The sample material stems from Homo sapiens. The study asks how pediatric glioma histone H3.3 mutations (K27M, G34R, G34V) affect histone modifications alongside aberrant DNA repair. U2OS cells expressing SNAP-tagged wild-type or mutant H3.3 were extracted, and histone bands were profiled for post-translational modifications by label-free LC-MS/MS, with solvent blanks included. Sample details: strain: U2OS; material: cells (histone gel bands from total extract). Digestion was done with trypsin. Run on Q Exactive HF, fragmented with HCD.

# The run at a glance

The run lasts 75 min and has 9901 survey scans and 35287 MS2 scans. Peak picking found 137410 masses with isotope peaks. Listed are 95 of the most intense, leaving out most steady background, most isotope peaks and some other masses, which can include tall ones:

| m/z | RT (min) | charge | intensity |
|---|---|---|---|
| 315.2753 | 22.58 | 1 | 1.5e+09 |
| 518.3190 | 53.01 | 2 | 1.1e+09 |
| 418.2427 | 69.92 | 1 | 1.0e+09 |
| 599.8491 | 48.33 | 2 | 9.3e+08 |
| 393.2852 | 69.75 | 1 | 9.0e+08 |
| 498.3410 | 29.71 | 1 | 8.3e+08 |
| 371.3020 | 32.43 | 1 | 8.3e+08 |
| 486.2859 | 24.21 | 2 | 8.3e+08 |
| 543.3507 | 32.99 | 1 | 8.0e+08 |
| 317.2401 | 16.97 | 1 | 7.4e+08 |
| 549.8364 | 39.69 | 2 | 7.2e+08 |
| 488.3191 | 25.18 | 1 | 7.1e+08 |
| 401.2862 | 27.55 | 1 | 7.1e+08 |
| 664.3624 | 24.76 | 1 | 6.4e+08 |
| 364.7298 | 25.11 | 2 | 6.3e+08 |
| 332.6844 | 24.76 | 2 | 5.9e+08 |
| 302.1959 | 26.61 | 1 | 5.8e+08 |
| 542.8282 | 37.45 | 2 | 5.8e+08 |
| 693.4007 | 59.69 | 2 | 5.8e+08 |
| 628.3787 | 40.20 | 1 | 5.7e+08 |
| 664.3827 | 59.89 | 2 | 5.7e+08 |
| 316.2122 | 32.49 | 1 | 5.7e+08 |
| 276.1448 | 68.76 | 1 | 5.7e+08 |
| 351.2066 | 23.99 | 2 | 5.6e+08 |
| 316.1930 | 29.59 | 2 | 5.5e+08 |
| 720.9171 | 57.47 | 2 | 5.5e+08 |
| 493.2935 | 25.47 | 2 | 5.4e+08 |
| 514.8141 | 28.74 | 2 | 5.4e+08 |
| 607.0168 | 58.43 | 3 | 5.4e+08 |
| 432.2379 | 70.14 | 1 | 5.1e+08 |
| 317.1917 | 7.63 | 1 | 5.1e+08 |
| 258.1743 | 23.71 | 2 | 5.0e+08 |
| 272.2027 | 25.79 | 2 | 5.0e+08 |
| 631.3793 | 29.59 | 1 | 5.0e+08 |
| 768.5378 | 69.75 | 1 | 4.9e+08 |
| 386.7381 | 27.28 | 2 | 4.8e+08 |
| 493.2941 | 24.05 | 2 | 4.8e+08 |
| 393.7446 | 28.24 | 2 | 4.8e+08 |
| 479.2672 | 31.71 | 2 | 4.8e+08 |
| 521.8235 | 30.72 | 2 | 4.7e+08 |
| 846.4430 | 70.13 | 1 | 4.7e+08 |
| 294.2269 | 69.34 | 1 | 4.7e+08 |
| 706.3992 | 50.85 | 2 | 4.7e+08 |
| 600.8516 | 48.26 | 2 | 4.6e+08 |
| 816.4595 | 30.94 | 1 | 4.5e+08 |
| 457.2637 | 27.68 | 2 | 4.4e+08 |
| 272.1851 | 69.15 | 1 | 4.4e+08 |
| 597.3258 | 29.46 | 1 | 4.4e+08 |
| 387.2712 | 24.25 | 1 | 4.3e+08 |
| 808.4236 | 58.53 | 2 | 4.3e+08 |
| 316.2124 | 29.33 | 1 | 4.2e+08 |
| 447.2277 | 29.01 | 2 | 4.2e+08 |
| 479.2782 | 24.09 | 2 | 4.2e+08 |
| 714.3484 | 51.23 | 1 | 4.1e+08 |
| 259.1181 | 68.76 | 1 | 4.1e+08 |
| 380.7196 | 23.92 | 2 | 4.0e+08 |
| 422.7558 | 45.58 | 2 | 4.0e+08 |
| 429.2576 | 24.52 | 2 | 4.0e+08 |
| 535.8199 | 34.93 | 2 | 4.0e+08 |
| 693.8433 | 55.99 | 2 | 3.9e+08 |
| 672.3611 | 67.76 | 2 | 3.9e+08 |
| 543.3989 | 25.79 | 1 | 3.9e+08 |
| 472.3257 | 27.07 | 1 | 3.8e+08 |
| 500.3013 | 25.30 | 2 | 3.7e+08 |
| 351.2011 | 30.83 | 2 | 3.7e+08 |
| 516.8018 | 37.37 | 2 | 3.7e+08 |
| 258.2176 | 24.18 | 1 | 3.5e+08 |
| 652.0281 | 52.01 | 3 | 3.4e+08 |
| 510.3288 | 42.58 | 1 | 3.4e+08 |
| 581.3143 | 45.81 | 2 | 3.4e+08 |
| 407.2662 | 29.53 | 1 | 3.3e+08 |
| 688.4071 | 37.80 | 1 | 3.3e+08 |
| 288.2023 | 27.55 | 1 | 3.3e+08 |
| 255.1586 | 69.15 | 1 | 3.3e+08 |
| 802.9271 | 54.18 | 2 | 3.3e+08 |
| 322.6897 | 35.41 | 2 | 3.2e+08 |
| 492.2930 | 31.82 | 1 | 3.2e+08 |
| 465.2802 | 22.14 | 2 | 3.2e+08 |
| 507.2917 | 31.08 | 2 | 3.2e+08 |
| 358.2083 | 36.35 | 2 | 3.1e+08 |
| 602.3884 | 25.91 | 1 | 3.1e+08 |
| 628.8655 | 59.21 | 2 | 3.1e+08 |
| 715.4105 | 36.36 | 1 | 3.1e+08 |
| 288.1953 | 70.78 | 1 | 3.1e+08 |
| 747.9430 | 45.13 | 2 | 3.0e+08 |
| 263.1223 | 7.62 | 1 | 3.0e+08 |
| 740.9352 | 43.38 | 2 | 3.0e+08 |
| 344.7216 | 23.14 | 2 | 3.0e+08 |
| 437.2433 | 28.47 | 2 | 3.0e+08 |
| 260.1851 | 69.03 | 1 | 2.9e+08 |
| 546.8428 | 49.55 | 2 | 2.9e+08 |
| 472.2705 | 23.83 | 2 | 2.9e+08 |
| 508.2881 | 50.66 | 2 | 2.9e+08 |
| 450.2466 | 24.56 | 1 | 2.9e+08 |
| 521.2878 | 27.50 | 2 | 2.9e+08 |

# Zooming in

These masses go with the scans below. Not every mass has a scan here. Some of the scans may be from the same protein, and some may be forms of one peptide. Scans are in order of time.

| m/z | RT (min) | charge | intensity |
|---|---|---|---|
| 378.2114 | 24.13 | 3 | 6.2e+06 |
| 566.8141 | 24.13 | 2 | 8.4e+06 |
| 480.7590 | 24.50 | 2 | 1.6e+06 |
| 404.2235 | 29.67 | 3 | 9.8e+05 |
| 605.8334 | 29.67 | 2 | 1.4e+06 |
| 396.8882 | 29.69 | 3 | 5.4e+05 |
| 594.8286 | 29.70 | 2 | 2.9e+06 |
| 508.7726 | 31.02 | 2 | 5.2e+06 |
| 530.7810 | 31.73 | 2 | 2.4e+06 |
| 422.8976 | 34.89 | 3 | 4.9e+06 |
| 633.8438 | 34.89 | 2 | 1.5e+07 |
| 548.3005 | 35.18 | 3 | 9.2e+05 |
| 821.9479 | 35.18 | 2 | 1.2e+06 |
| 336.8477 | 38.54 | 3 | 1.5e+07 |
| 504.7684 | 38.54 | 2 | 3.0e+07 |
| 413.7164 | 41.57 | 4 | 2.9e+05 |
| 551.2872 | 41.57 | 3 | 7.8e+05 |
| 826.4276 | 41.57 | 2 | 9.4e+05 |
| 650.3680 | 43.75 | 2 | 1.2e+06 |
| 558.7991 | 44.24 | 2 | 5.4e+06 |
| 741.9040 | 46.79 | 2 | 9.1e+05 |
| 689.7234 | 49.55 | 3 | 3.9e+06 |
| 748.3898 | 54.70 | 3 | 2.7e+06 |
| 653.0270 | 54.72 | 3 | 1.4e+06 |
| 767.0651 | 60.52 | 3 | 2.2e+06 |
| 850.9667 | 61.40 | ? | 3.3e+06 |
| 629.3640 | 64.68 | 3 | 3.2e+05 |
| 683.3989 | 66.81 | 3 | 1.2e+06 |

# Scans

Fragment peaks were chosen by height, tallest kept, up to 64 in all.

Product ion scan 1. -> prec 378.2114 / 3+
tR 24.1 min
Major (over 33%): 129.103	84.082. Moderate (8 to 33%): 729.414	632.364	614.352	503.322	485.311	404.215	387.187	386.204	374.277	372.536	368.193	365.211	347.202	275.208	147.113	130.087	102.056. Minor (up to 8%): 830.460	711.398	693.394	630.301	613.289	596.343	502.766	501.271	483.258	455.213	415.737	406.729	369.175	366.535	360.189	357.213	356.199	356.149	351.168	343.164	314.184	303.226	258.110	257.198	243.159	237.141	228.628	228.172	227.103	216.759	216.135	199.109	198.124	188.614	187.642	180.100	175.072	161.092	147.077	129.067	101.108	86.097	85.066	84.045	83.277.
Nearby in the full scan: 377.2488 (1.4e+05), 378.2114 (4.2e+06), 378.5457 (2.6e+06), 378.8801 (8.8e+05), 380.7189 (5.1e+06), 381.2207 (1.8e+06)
Hits:
- KSSTPEEVKK | 99%
From: Cofilin-1 (CFL1, P23528)
Fragment matches: 84.05 = immonium E-H2O | 84.08 = immonium K-NH3 | 101.11 = a1 | 102.06 = immonium E | 129.10 = y1-H2O | 130.09 = y1-NH3 | 147.08 = SS-CO internal | 147.11 = y1 | 175.07 = SS internal | 187.64 = y3^2 | 198.12 = b2-H2O | 199.11 = b2-NH3 | 216.14 = b2 | 227.10 = PE internal | 228.17 = VK internal | 243.16 = y4-H2O^2 | 257.20 = y2-H2O | 275.21 = y2 | 357.21 = EVK internal | 365.21 = y6^2 | 372.54 = prec-NH3^3 | 374.28 = y3 | 386.20 = b4-H2O | 387.19 = b4-NH3 | 404.22 = b4 | 406.73 = y7-H2O^2 | 415.74 = y7^2 | 455.21 = PEEV internal | 483.26 = b5-H2O | 485.31 = y4-H2O | 501.27 = b5 | 502.77 = y9^2 | 503.32 = y4 | 613.29 = b6-NH3 | 614.35 = y5-H2O | 630.30 = b6 | 632.36 = y5 | 711.40 = y6-H2O | 729.41 = y6 | 830.46 = y7

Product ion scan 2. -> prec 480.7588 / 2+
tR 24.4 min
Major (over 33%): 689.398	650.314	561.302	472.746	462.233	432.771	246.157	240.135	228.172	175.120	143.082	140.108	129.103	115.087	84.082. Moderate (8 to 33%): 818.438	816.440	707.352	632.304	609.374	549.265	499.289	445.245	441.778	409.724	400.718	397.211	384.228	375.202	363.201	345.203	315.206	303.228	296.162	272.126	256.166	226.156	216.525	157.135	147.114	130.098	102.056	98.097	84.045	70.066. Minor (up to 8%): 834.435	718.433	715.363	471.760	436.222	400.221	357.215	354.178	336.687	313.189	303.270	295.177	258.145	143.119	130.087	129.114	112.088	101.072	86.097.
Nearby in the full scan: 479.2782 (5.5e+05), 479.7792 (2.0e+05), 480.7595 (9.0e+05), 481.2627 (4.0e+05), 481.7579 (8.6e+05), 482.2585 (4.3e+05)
Hits:
- AAEKVSEAR | 99%
From: V-type proton ATPase subunit G 1 (ATP6V1G1, O75348)
Fragment matches: 84.05 = immonium E-H2O | 84.08 = immonium K-NH3 | 102.06 = immonium E | 112.09 = immonium R-NH3 | 115.09 = a2 | 129.11 = immonium R | 143.08 = b2 | 175.12 = y1 | 246.16 = y2 | 272.13 = b3 | 315.21 = KVS internal | 336.69 = y6-NH3^2 | 345.20 = y6^2 | 357.22 = EKV internal | 375.20 = y3 | 400.22 = b4 | 400.72 = y7-H2O^2 | 409.72 = y7^2 | 445.25 = y8^2 | 462.23 = y4 | 471.76 = prec-H2O^2 | 499.29 = b5 | 561.30 = y5 | 689.40 = y6 | 715.36 = b7 | 818.44 = y7

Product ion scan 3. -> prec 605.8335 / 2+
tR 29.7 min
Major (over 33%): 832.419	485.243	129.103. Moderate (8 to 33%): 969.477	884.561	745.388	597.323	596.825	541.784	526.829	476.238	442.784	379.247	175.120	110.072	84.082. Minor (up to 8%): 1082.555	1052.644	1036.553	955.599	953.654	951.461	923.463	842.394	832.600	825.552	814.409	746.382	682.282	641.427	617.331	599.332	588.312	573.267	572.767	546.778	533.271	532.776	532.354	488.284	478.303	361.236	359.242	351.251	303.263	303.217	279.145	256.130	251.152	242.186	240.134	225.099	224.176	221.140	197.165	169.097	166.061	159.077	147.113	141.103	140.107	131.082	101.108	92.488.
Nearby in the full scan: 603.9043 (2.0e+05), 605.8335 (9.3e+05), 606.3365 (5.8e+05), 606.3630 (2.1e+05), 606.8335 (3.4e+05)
Hits:
- KIHSQEEALR | 99%
From: Pyridoxal kinase (PDXK, O00764)
Fragment matches: 84.08 = immonium K-NH3 | 101.11 = a1 | 110.07 = immonium H | 175.12 = y1 | 224.18 = b2-H2O | 225.10 = HS internal | 242.19 = b2 | 251.15 = IH internal | 351.25 = a3 | 359.24 = y3 | 361.24 = b3-H2O | 379.25 = b3 | 476.24 = y8-H2O^2 | 485.24 = y8^2 | 488.28 = y4 | 532.78 = y9-H2O^2 | 533.27 = y9-NH3^2 | 541.78 = y9^2 | 596.83 = prec-H2O^2 | 597.32 = prec-NH3^2 | 617.33 = y5 | 745.39 = y6 | 814.41 = y7-H2O | 832.42 = y7 | 923.46 = b8 | 951.46 = y8-H2O | 969.48 = y8 | 1036.55 = b9 | 1082.56 = y9

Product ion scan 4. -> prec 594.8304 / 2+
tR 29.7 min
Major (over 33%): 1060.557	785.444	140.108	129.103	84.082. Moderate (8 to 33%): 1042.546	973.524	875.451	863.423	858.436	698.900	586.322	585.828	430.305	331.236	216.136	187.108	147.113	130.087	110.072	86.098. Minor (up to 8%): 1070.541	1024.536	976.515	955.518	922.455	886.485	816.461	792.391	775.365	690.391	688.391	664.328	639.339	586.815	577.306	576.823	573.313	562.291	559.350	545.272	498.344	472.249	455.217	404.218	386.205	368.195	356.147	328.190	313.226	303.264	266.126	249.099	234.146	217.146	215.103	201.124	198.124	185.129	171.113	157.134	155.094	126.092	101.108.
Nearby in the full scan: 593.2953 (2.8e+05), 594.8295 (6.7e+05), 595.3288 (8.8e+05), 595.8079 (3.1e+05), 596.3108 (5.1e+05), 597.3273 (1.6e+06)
Compared with scan 1, the neutral mass is about 56.03 Da heavier. The peaks in common include that scan's b2, b4 and y1. Shifted by that mass: that scan's y2 to 331.24, y3 to 430.31, y4 to 559.35, y5 to 688.39, y6 to 785.44.
Hits:
- KSSTPEEVK(+56.03)K | 90%
From: Cofilin-1 (CFL1, P23528)
Fragment matches: 84.08 = immonium K-NH3 | 101.11 = a1 | 129.10 = y1-H2O | 130.09 = y1-NH3 | 147.11 = y1 | 198.12 = b2-H2O | 216.14 = b2 | 313.23 = y2-H2O | 331.24 = y2 | 356.15 = PEE internal | 386.21 = b4-H2O | 404.22 = b4 | 430.31 = y3 | 455.22 = PEEV internal | 559.35 = y4 | 585.83 = prec-H2O^2 | 586.32 = prec-NH3^2 | 639.34 = PEEVK(+56.03) internal | 688.39 = y5 | 785.44 = y6 | 886.49 = y7 | 955.52 = y8-H2O | 973.52 = y8 | 1024.54 = b9-H2O | 1042.55 = b9 | 1060.56 = y9

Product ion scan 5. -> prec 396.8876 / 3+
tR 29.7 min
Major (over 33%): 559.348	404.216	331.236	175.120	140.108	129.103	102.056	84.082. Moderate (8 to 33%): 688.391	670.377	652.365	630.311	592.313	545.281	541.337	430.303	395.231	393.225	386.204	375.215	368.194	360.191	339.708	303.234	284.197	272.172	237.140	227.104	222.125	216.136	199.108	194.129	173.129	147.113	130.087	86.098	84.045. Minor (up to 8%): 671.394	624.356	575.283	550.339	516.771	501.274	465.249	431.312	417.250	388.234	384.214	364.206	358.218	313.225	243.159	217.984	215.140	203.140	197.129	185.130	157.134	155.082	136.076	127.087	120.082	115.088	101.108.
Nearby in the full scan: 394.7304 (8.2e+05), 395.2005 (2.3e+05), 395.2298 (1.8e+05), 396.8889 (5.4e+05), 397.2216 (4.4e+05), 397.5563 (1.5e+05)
The same neutral mass as scan 4, in a different charge state and at about the same time. Recurring here: that scan's b2, b4, y1, y2, y3, y4 and y5.
Hits:
- KSSTPEEVK(+56.03)K | 90%
From: Cofilin-1 (CFL1, P23528)
Fragment matches: 84.05 = immonium E-H2O | 84.08 = immonium K-NH3 | 101.11 = a1 | 102.06 = immonium E | 129.10 = y1-H2O | 130.09 = y1-NH3 | 147.11 = y1 | 199.11 = b2-NH3 | 216.14 = b2 | 313.23 = y2-H2O | 331.24 = y2 | 386.20 = b4-H2O | 393.23 = y6^2 | 404.22 = b4 | 430.30 = y3 | 501.27 = b5 | 541.34 = y4-H2O | 559.35 = y4 | 630.31 = b6 | 670.38 = y5-H2O | 688.39 = y5

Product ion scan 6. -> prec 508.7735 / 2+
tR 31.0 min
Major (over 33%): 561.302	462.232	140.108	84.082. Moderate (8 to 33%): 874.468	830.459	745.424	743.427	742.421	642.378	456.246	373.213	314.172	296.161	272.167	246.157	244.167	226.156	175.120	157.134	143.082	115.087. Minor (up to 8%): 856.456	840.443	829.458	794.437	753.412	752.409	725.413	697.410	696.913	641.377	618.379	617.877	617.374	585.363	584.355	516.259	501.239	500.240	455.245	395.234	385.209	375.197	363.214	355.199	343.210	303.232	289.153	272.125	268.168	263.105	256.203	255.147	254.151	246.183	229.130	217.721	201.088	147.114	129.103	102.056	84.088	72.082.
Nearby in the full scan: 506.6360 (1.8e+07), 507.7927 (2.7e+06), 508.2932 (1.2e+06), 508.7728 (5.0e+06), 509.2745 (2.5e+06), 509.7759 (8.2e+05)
Compared with scan 2, this peptide measures about 56.03 Da heavier. The peaks in common include scan 2's b2, b3, y1, y2, y3, y4 and y5. Moved by the same mass, divided by the ion's charge: that scan's b4 to 456.25, y6 to 745.42, y6^2 to 373.21, y7 to 874.47.
Hits:
- AAEK(+56.03)VSEAR | 90%
From: V-type proton ATPase subunit G 1 (ATP6V1G1, O75348)
Fragment matches: 72.08 = immonium V | 102.06 = immonium E | 115.09 = a2 | 143.08 = b2 | 175.12 = y1 | 229.13 = y2-NH3 | 246.16 = y2 | 272.13 = b3 | 373.21 = y6^2 | 375.20 = y3 | 385.21 = AEK(+56.03) internal | 456.25 = b4 | 462.23 = y4 | 561.30 = y5 | 745.42 = y6 | 856.46 = y7-H2O | 874.47 = y7

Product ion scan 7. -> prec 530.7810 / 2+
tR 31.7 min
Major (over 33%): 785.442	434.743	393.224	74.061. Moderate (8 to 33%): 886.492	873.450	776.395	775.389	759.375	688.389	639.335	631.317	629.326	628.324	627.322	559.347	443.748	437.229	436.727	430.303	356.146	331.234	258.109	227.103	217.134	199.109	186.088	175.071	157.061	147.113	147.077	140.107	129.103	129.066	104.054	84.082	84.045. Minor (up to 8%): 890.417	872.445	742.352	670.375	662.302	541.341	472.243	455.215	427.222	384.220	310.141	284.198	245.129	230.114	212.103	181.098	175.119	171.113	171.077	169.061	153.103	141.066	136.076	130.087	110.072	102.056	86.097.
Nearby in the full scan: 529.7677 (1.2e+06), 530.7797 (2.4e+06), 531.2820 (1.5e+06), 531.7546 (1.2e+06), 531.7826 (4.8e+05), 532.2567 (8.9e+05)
Relative to scan 5, the neutral mass is about 128.09 Da lighter. The peaks in common include scan 5's y1, y2, y3, y4, y5 and y6^2.
Hits:
- SSTPEEVK(+56.03)K | 90%
From: Cofilin-1 (CFL1, P23528)
Fragment matches: 74.06 = immonium T | 84.05 = immonium E-H2O | 84.08 = immonium K-NH3 | 102.06 = immonium E | 129.10 = y1-H2O | 130.09 = y1-NH3 | 147.08 = a2 | 147.11 = y1 | 157.06 = b2-H2O | 171.11 = TP-CO internal | 175.07 = b2 | 181.10 = TP-H2O internal | 199.11 = TP internal | 227.10 = PE internal | 258.11 = b3-H2O | 284.20 = VK(+56.03) internal | 331.23 = y2 | 356.15 = PEE internal | 384.22 = y6-H2O^2 | 393.22 = y6^2 | 430.30 = y3 | 434.74 = y7-H2O^2 | 443.75 = y7^2 | 455.22 = PEEV internal | 559.35 = y4 | 639.34 = PEEVK(+56.03) internal | 670.38 = y5-H2O | 688.39 = y5 | 785.44 = y6 | 886.49 = y7

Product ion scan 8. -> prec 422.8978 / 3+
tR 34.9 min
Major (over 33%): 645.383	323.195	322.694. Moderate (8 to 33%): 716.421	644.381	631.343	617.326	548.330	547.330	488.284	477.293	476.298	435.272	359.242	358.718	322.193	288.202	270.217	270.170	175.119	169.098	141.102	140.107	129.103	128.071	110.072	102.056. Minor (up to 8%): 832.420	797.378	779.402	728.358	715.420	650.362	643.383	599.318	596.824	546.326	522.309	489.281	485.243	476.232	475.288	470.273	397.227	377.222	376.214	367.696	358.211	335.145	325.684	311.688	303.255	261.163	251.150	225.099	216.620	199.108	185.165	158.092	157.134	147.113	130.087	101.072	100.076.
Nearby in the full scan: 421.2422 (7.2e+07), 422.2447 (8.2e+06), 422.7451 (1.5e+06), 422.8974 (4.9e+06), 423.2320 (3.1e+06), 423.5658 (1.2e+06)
Relative to scan 3, the neutral mass is about 56.02 Da heavier. Recurring here: that scan's y1, y3, y4, y5, y7 and y8^2. Moved by the same mass: that scan's b3 to 435.27.
Hits:
- K(+56.03)IHSQEEALR | 90%
From: Pyridoxal kinase (PDXK, O00764)
Fragment matches: 101.07 = immonium Q | 102.06 = immonium E | 110.07 = immonium H | 157.13 = a1 | 158.09 = y1-NH3 | 175.12 = y1 | 270.22 = a2 | 288.20 = y2 | 325.68 = b5^2 | 359.24 = y3 | 435.27 = b3 | 470.27 = y4-H2O | 476.23 = y8-H2O^2 | 485.24 = y8^2 | 488.28 = y4 | 522.31 = b4 | 599.32 = y5-H2O | 617.33 = y5 | 650.36 = b5 | 728.36 = y6-NH3 | 779.40 = b6 | 832.42 = y7

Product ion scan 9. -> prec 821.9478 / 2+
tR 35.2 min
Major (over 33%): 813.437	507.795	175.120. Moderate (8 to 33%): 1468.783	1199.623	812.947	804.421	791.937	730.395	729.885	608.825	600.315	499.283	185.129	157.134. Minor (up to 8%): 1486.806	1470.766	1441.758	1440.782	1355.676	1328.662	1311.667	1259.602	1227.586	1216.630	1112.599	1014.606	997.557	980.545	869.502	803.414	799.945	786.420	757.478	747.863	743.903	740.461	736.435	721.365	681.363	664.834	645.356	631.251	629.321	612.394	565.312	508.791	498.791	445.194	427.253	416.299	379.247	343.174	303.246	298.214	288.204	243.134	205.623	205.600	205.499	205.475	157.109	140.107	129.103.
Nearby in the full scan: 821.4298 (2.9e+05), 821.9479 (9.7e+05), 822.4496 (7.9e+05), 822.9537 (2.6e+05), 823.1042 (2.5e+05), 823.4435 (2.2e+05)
Hits:
- AIIESDQEQGRKLR | 99%
From: Secernin-1 (SCRN1, Q12765)
Fragment matches: 157.11 = y1-H2O | 157.13 = a2 | 175.12 = y1 | 185.13 = b2 | 243.13 = IE internal | 288.20 = y2 | 298.21 = b3 | 416.30 = y3 | 427.25 = b4 | 445.19 = IESD internal | 498.79 = y8-H2O^2 | 499.28 = y8-NH3^2 | 507.80 = y8^2 | 565.31 = y9^2 | 600.32 = y10-NH3^2 | 608.83 = y10^2 | 612.39 = y5-NH3 | 629.32 = b6 | 664.83 = y11-NH3^2 | 721.37 = y12-NH3^2 | 729.89 = y12^2 | 740.46 = y6-NH3 | 757.48 = y6 | 786.42 = y13^2 | 812.95 = prec-H2O^2 | 813.44 = prec-NH3^2 | 869.50 = y7-NH3 | 997.56 = y8-NH3 | 1112.60 = y9-NH3 | 1199.62 = y10-NH3 | 1216.63 = y10 | 1227.59 = b11 | 1328.66 = y11-NH3 | 1355.68 = b12 | 1440.78 = y12-H2O | 1441.76 = y12-NH3 | 1468.78 = b13

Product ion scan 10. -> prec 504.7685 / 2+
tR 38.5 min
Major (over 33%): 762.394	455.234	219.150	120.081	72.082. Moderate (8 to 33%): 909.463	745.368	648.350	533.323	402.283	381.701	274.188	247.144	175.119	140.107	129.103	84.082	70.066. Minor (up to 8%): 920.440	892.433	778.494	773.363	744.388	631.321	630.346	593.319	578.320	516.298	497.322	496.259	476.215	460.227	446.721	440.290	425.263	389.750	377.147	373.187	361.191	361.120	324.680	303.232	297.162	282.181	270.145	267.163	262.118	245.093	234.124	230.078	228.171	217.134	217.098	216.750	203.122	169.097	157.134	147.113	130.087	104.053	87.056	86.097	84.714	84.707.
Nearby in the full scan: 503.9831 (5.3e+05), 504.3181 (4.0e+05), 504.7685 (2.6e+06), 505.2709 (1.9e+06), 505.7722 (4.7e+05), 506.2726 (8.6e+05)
Hits:
- VFNDMKVR | 99%
From: Cofilin-1 (CFL1, P23528) (or a close relative)
Fragment matches: 72.08 = immonium V | 84.08 = immonium K-NH3 | 87.06 = immonium N | 104.05 = immonium M | 120.08 = immonium F | 175.12 = y1 | 219.15 = a2 | 228.17 = KV internal | 230.08 = ND internal | 234.12 = FN-CO internal | 247.14 = b2 | 262.12 = FN internal | 267.16 = y4^2 | 274.19 = y2 | 324.68 = y5^2 | 361.12 = NDM internal | 361.19 = b3 | 373.19 = y6-NH3^2 | 377.15 = FND internal | 381.70 = y6^2 | 402.28 = y3 | 446.72 = y7-NH3^2 | 455.23 = y7^2 | 476.22 = b4 | 496.26 = prec-NH3^2 | 516.30 = y4-NH3 | 533.32 = y4 | 630.35 = y5-H2O | 631.32 = y5-NH3 | 648.35 = y5 | 744.39 = y6-H2O | 745.37 = y6-NH3 | 762.39 = y6 | 892.43 = y7-NH3 | 909.46 = y7

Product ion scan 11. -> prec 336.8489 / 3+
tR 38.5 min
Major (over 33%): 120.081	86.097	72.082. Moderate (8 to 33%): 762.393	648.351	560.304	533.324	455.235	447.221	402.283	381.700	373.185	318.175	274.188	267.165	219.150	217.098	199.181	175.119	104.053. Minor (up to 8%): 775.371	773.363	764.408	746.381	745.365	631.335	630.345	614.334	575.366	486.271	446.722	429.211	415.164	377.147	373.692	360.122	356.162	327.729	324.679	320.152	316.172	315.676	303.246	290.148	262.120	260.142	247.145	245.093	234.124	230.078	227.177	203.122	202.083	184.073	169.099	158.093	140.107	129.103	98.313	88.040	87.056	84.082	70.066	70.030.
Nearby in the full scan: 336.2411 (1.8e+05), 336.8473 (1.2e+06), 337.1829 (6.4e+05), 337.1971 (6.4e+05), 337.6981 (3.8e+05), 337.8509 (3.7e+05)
Same neutral mass as scan 10, at another charge and at about the same time. The peaks in common include that scan's y3, y4, y4^2, y5, y5^2, y6, y6^2 and y7^2.
Hits:
- VFNDMKVR | 99%
From: Cofilin-1 (CFL1, P23528) (or a close relative)
Fragment matches: 72.08 = immonium V | 84.08 = immonium K-NH3 | 87.06 = immonium N | 88.04 = immonium D | 104.05 = immonium M | 120.08 = immonium F | 158.09 = y1-NH3 | 175.12 = y1 | 202.08 = ND-CO internal | 219.15 = a2 | 230.08 = ND internal | 234.12 = FN-CO internal | 247.15 = b2 | 260.14 = MK internal | 262.12 = FN internal | 267.17 = y4^2 | 274.19 = y2 | 315.68 = y5-H2O^2 | 324.68 = y5^2 | 373.19 = y6-NH3^2 | 377.15 = FND internal | 381.70 = y6^2 | 402.28 = y3 | 446.72 = y7-NH3^2 | 455.24 = y7^2 | 533.32 = y4 | 630.35 = y5-H2O | 648.35 = y5 | 745.37 = y6-NH3 | 762.39 = y6

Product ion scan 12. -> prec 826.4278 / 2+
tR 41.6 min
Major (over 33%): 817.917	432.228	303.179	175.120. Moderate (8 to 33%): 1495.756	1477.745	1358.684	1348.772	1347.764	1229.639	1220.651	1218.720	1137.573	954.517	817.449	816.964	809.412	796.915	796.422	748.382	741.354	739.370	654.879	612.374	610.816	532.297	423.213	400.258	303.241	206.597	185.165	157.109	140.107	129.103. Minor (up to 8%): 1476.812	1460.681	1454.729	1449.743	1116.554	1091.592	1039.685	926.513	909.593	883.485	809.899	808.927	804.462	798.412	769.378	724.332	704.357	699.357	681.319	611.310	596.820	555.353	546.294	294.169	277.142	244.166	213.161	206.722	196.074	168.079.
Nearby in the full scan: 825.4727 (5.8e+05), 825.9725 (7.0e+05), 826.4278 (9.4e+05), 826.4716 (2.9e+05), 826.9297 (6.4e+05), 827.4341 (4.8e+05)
Hits:
- RHELYK(+56.03)AHEWAR | 90%
From: Secernin-1 (SCRN1, Q12765)
Fragment matches: 157.11 = y1-H2O | 175.12 = y1 | 277.14 = b2-NH3 | 294.17 = b2 | 423.21 = b3 | 546.29 = b8^2 | 610.82 = b9^2 | 681.32 = y5-NH3 | 699.36 = b5 | 739.37 = b11^2 | 748.38 = y11^2 | 769.38 = y6 | 817.92 = prec-NH3^2 | 883.49 = b6 | 954.52 = b7 | 1091.59 = b8 | 1116.55 = y8 | 1229.64 = y9 | 1358.68 = y10 | 1449.74 = a11 | 1477.75 = b11 | 1495.76 = y11

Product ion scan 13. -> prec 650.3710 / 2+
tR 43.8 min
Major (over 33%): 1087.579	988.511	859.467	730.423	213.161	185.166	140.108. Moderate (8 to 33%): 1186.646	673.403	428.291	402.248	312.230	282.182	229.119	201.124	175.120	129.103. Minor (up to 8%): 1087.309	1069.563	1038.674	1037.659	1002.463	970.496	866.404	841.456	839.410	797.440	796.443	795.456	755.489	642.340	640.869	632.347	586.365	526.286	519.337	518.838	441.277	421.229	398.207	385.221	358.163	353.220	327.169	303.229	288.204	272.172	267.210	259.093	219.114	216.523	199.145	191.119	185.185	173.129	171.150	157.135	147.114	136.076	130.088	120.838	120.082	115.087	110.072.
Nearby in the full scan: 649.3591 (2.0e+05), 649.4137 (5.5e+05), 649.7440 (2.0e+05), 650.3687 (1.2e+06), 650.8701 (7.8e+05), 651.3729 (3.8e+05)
Hits:
- IVVEEGSK(+56.03)NIR | 90%
From: Pyruvate dehydrogenase protein X component, mitochondrial (PDHX, O00330)
Fragment matches: 171.15 = VV-CO internal | 175.12 = y1 | 185.17 = a2 | 199.15 = VV internal | 201.12 = VE-CO internal | 213.16 = b2 | 229.12 = VE internal | 259.09 = EE internal | 288.20 = y2 | 312.23 = b3 | 358.16 = VEE internal | 385.22 = y3-NH3 | 402.25 = y3 | 421.23 = y7-H2O^2 | 441.28 = b4 | 586.37 = y4 | 673.40 = y5 | 730.42 = y6 | 841.46 = y7-H2O | 859.47 = y7 | 970.50 = y8-H2O | 988.51 = y8 | 1069.56 = y9-H2O | 1087.58 = y9 | 1186.65 = y10

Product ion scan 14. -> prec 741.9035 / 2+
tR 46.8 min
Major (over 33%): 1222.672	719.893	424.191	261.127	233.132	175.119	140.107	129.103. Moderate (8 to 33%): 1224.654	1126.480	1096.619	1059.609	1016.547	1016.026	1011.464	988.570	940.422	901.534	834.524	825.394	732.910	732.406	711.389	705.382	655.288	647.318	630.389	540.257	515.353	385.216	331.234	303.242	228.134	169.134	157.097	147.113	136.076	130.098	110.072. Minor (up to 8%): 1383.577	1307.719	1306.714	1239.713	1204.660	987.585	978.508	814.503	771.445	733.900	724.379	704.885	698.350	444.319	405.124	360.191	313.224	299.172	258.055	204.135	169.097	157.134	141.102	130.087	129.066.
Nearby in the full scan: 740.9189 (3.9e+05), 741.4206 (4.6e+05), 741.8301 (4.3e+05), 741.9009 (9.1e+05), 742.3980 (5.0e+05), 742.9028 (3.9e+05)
Hits:
- M(+15.99)IYASSK(+56.03)DAIK(+56.03)K | 90%
From: Cofilin-1 (CFL1, P23528) (or a close relative)
Fragment matches: 129.10 = y1-H2O | 130.09 = y1-NH3 | 136.08 = immonium Y | 147.11 = y1 | 233.13 = a2 | 261.13 = b2 | 313.22 = y2-H2O | 331.23 = y2 | 360.19 = b3-CH4SO | 424.19 = b3 | 444.32 = y3 | 515.35 = y4 | 630.39 = y5 | 814.50 = y6 | 901.53 = y7 | 988.57 = y8 | 1059.61 = y9 | 1204.66 = y10-H2O | 1222.67 = y10

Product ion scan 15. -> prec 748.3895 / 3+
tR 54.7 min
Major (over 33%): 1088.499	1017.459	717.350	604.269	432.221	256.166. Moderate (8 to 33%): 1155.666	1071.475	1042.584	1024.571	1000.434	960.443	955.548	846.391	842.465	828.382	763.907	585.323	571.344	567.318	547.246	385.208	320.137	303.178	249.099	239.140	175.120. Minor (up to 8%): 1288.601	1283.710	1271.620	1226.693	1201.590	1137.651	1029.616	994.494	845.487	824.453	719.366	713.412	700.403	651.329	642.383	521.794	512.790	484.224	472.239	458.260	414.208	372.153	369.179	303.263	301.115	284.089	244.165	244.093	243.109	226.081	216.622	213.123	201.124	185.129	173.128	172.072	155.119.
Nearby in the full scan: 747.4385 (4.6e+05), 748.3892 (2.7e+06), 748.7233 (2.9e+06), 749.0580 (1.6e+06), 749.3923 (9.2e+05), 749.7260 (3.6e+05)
Hits:
- AK(+56.03)ESLKELSLAGNELGDEGAR | 90%
From: Ribonuclease inhibitor (RNH1, P13489)
Fragment matches: 172.07 = GN internal | 173.13 = SL-CO internal | 175.12 = y1 | 185.13 = LA internal | 201.12 = SL internal | 226.08 = NE-H2O internal | 239.14 = b2-NH3 | 243.11 = AGN internal | 244.09 = NE internal | 256.17 = b2 | 301.12 = GNE internal | 303.18 = y3 | 372.15 = AGNE internal | 385.21 = b3 | 414.21 = y4-H2O | 432.22 = y4 | 458.26 = ESLK internal | 472.24 = b4 | 512.79 = b9-H2O^2 | 521.79 = b9^2 | 547.25 = y5 | 567.32 = b5-H2O | 585.32 = b5 | 604.27 = y6 | 713.41 = b6 | 717.35 = y7 | 763.91 = b14^2 | 824.45 = b7-H2O | 828.38 = y8-H2O | 842.47 = b7 | 846.39 = y8 | 955.55 = b8 | 960.44 = y9 | 994.49 = y19^2 | 1000.43 = y10-NH3 | 1017.46 = y10 | 1024.57 = b9-H2O | 1042.58 = b9 | 1071.48 = y11-NH3 | 1088.50 = y11 | 1137.65 = b10-H2O | 1155.67 = b10 | 1201.59 = y12 | 1226.69 = b11 | 1283.71 = b12 | 1288.60 = y13

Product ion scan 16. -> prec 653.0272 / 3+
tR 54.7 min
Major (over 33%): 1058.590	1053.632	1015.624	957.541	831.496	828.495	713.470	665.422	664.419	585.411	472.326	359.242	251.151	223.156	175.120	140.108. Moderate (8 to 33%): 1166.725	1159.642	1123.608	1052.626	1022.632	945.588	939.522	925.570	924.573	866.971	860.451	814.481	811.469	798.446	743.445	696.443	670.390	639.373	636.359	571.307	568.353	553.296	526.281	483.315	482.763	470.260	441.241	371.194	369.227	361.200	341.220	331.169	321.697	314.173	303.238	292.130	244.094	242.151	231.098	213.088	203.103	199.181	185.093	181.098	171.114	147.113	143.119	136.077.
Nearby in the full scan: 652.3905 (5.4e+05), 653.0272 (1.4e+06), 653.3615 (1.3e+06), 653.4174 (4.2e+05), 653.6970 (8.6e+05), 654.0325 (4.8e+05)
Hits:
- VGK(+56.03)ETVQTTEDQILK(+56.03)R | 90%
From: Vinculin (VCL, P18206)
Fragment matches: 171.11 = b3^2 | 175.12 = y1 | 185.09 = TT-H2O internal | 203.10 = TT internal | 213.09 = ET-H2O internal | 231.10 = ET internal | 242.15 = GK(+56.03) internal | 244.09 = DQ internal | 314.17 = K(+56.03)E internal | 341.22 = b3 | 359.24 = y2 | 371.19 = GK(+56.03)E internal | 441.24 = b8-H2O^2 | 470.26 = b4 | 472.33 = y3 | 553.30 = b5-H2O | 571.31 = b5 | 585.41 = y4 | 696.44 = y5-NH3 | 713.47 = y5 | 798.45 = b7 | 811.47 = y6-NH3 | 828.50 = y6 | 939.52 = y7-H2O | 957.54 = y7 | 1058.59 = y8 | 1159.64 = y9

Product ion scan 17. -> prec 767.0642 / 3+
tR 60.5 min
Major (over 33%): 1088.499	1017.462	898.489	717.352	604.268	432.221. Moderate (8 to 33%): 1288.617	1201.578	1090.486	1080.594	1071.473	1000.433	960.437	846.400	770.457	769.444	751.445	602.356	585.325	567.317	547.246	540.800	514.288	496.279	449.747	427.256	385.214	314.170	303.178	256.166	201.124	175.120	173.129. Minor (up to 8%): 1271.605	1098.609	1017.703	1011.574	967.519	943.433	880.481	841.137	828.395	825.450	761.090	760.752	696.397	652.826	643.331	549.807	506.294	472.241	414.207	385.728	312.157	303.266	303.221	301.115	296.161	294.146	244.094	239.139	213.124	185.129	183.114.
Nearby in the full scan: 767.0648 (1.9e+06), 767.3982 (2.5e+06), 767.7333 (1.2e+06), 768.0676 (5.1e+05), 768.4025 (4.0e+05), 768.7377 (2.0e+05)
Relative to scan 15, this peptide measures about 56.02 Da heavier. Shared peaks include that scan's y6, y7, y8, y9, y10, y11, y12 and y13. Moved by the same mass, divided by the ion's charge: that scan's b6 to 769.44, b7 to 898.49, b8 to 1011.57, b9 to 1098.61, b9^2 to 549.81.
Hits:
- AK(+56.03)ESLK(+56.03)ELSLAGNELGDEGAR | 90%
From: Ribonuclease inhibitor (RNH1, P13489)
Fragment matches: 173.13 = SL-CO internal | 175.12 = y1 | 183.11 = SL-H2O internal | 185.13 = LA internal | 201.12 = SL internal | 239.14 = b2-NH3 | 244.09 = NE internal | 256.17 = b2 | 296.16 = K(+56.03)E-H2O internal | 301.12 = GNE internal | 303.18 = y3 | 314.17 = K(+56.03)E internal | 385.21 = b3 | 414.21 = y4-H2O | 427.26 = LK(+56.03)E internal | 432.22 = y4 | 449.75 = b7^2 | 472.24 = b4 | 506.29 = b8^2 | 514.29 = K(+56.03)ESL internal | 540.80 = b9-H2O^2 | 547.25 = y5 | 549.81 = b9^2 | 567.32 = b5-H2O | 585.33 = b5 | 604.27 = y6 | 717.35 = y7 | 751.45 = b6-H2O | 769.44 = b6 | 828.40 = y8-H2O | 846.40 = y8 | 880.48 = b7-H2O | 898.49 = b7 | 960.44 = y9 | 1000.43 = y10-NH3 | 1011.57 = b8 | 1017.46 = y10 | 1071.47 = y11-NH3 | 1080.59 = b9-H2O | 1088.50 = y11 | 1098.61 = b9 | 1201.58 = y12 | 1288.62 = y13

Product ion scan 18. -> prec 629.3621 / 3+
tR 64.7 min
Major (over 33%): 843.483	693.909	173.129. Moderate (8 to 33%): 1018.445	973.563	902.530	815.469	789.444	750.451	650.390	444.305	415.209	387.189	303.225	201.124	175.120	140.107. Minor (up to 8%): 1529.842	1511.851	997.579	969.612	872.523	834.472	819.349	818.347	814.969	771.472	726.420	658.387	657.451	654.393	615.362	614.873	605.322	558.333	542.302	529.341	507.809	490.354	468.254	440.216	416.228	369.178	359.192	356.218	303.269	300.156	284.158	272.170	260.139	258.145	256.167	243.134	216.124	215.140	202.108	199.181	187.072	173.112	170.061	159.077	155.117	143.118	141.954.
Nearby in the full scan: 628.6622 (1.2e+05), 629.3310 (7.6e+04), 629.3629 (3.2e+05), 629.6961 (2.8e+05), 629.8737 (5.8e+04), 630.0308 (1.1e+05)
Hits:
- SLGEISALTSK(+56.03)LADLRR | 90%
From: Vinculin (VCL, P18206)
Fragment matches: 159.08 = SA internal | 173.13 = a2 | 175.12 = y1 | 187.07 = GE internal | 201.12 = b2 | 215.14 = LT internal | 243.13 = EI internal | 258.15 = b3 | 300.16 = LGE internal | 359.19 = a4 | 369.18 = b4-H2O | 387.19 = b4 | 444.31 = y3 | 507.81 = y8^2 | 542.30 = y4-NH3 | 558.33 = y9^2 | 614.87 = y10^2 | 650.39 = y11^2 | 693.91 = y12^2 | 750.45 = y13^2 | 814.97 = y14^2 | 815.47 = y14^2 iso1 | 834.47 = y15-H2O^2 | 843.48 = y15^2 | 997.58 = y8-NH3

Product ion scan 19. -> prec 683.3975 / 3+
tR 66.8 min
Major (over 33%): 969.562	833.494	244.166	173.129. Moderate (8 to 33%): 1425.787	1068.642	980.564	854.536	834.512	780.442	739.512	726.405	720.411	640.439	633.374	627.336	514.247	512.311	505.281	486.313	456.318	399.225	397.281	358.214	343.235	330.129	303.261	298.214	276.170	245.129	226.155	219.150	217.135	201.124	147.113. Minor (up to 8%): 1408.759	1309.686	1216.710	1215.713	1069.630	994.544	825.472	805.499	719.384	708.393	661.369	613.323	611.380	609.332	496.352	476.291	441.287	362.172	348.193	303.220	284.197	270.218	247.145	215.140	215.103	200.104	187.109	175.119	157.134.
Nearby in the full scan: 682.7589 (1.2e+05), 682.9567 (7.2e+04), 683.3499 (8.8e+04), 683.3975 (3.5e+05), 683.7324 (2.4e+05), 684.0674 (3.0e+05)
Hits:
- SIFKPFIFVDDVK(+56.03)LVPK | 90%
From: Secernin-1 (SCRN1, Q12765)
Fragment matches: 147.11 = y1 | 173.13 = a2 | 187.11 = VD-CO internal | 201.12 = b2 | 215.10 = VD internal | 217.14 = PF-CO internal | 219.15 = FV-CO internal | 226.16 = y2-H2O | 244.17 = y2 | 245.13 = PF internal | 247.15 = FV internal | 270.22 = K(+56.03)L-CO internal | 276.17 = FK internal | 284.20 = VK(+56.03) internal | 298.21 = K(+56.03)L internal | 330.13 = VDD internal | 343.24 = y3 | 348.19 = b3 | 358.21 = PFI internal | 362.17 = FVD internal | 397.28 = VK(+56.03)L internal | 399.23 = DVK(+56.03) internal | 456.32 = y4 | 476.29 = b4 | 496.35 = VK(+56.03)LV internal | 505.28 = PFIF internal | 512.31 = DVK(+56.03)L internal | 640.44 = y5 | 720.41 = b6 | 739.51 = y6 | 805.50 = a7 | 833.49 = b7 | 854.54 = y7 | 969.56 = y8 | 980.56 = b8 | 1068.64 = y9 | 1215.71 = y10 | 1216.71 = y10 iso1 | 1309.69 = b11 | 1408.76 = b12

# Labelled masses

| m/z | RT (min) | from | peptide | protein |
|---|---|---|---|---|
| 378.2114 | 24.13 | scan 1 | KSSTPEEVKK | CFL1 |
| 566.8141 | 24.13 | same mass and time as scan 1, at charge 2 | KSSTPEEVKK | CFL1 |
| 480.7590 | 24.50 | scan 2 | AAEKVSEAR | ATP6V1G1 |
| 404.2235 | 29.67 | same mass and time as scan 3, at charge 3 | KIHSQEEALR | PDXK |
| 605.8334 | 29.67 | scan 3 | KIHSQEEALR | PDXK |
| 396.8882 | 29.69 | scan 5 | KSSTPEEVK(+56.03)K | CFL1 |
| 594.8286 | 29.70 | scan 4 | KSSTPEEVK(+56.03)K | CFL1 |
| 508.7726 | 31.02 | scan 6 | AAEK(+56.03)VSEAR | ATP6V1G1 |
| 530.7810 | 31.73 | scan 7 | SSTPEEVK(+56.03)K | CFL1 |
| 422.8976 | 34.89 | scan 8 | K(+56.03)IHSQEEALR | PDXK |
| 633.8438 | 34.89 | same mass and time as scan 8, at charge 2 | K(+56.03)IHSQEEALR | PDXK |
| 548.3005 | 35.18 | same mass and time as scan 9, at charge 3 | AIIESDQEQGRKLR | SCRN1 |
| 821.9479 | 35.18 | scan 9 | AIIESDQEQGRKLR | SCRN1 |
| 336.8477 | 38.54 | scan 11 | VFNDMKVR | CFL1 (or a close relative) |
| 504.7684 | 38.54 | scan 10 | VFNDMKVR | CFL1 (or a close relative) |
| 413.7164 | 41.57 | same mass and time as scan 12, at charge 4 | RHELYK(+56.03)AHEWAR | SCRN1 |
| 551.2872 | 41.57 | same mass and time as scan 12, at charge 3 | RHELYK(+56.03)AHEWAR | SCRN1 |
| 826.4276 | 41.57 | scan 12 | RHELYK(+56.03)AHEWAR | SCRN1 |
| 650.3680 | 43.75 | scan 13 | IVVEEGSK(+56.03)NIR | PDHX |
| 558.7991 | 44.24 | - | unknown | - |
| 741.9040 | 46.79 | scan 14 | M(+15.99)IYASSK(+56.03)DAIK(+56.03)K | CFL1 (or a close relative) |
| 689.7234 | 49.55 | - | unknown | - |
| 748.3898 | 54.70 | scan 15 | AK(+56.03)ESLKELSLAGNELGDEGAR | RNH1 |
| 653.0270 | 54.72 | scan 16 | VGK(+56.03)ETVQTTEDQILK(+56.03)R | VCL |
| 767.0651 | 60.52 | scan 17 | AK(+56.03)ESLK(+56.03)ELSLAGNELGDEGAR | RNH1 |
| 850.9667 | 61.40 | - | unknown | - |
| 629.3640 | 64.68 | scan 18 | SLGEISALTSK(+56.03)LADLRR | VCL |
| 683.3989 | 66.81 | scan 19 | SIFKPFIFVDDVK(+56.03)LVPK | SCRN1 |

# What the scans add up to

- Scans 1, 4, 5, 7, 10, 11 and 14: 4 peptides of Cofilin-1 (CFL1, P23528). These scans cover residues 14-31 and 115-126 of its 166 residues. 2 of the peptides could also come from a close relative.
- Scans 9, 12 and 19: 3 peptides of Secernin-1 (SCRN1, Q12765). These scans cover residues 303-319 and 344-369 of its 414 residues.
- Scans 16 and 18: 2 peptides of Vinculin (VCL, P18206). These scans cover residues 57-72 and 434-450 of its 1134 residues.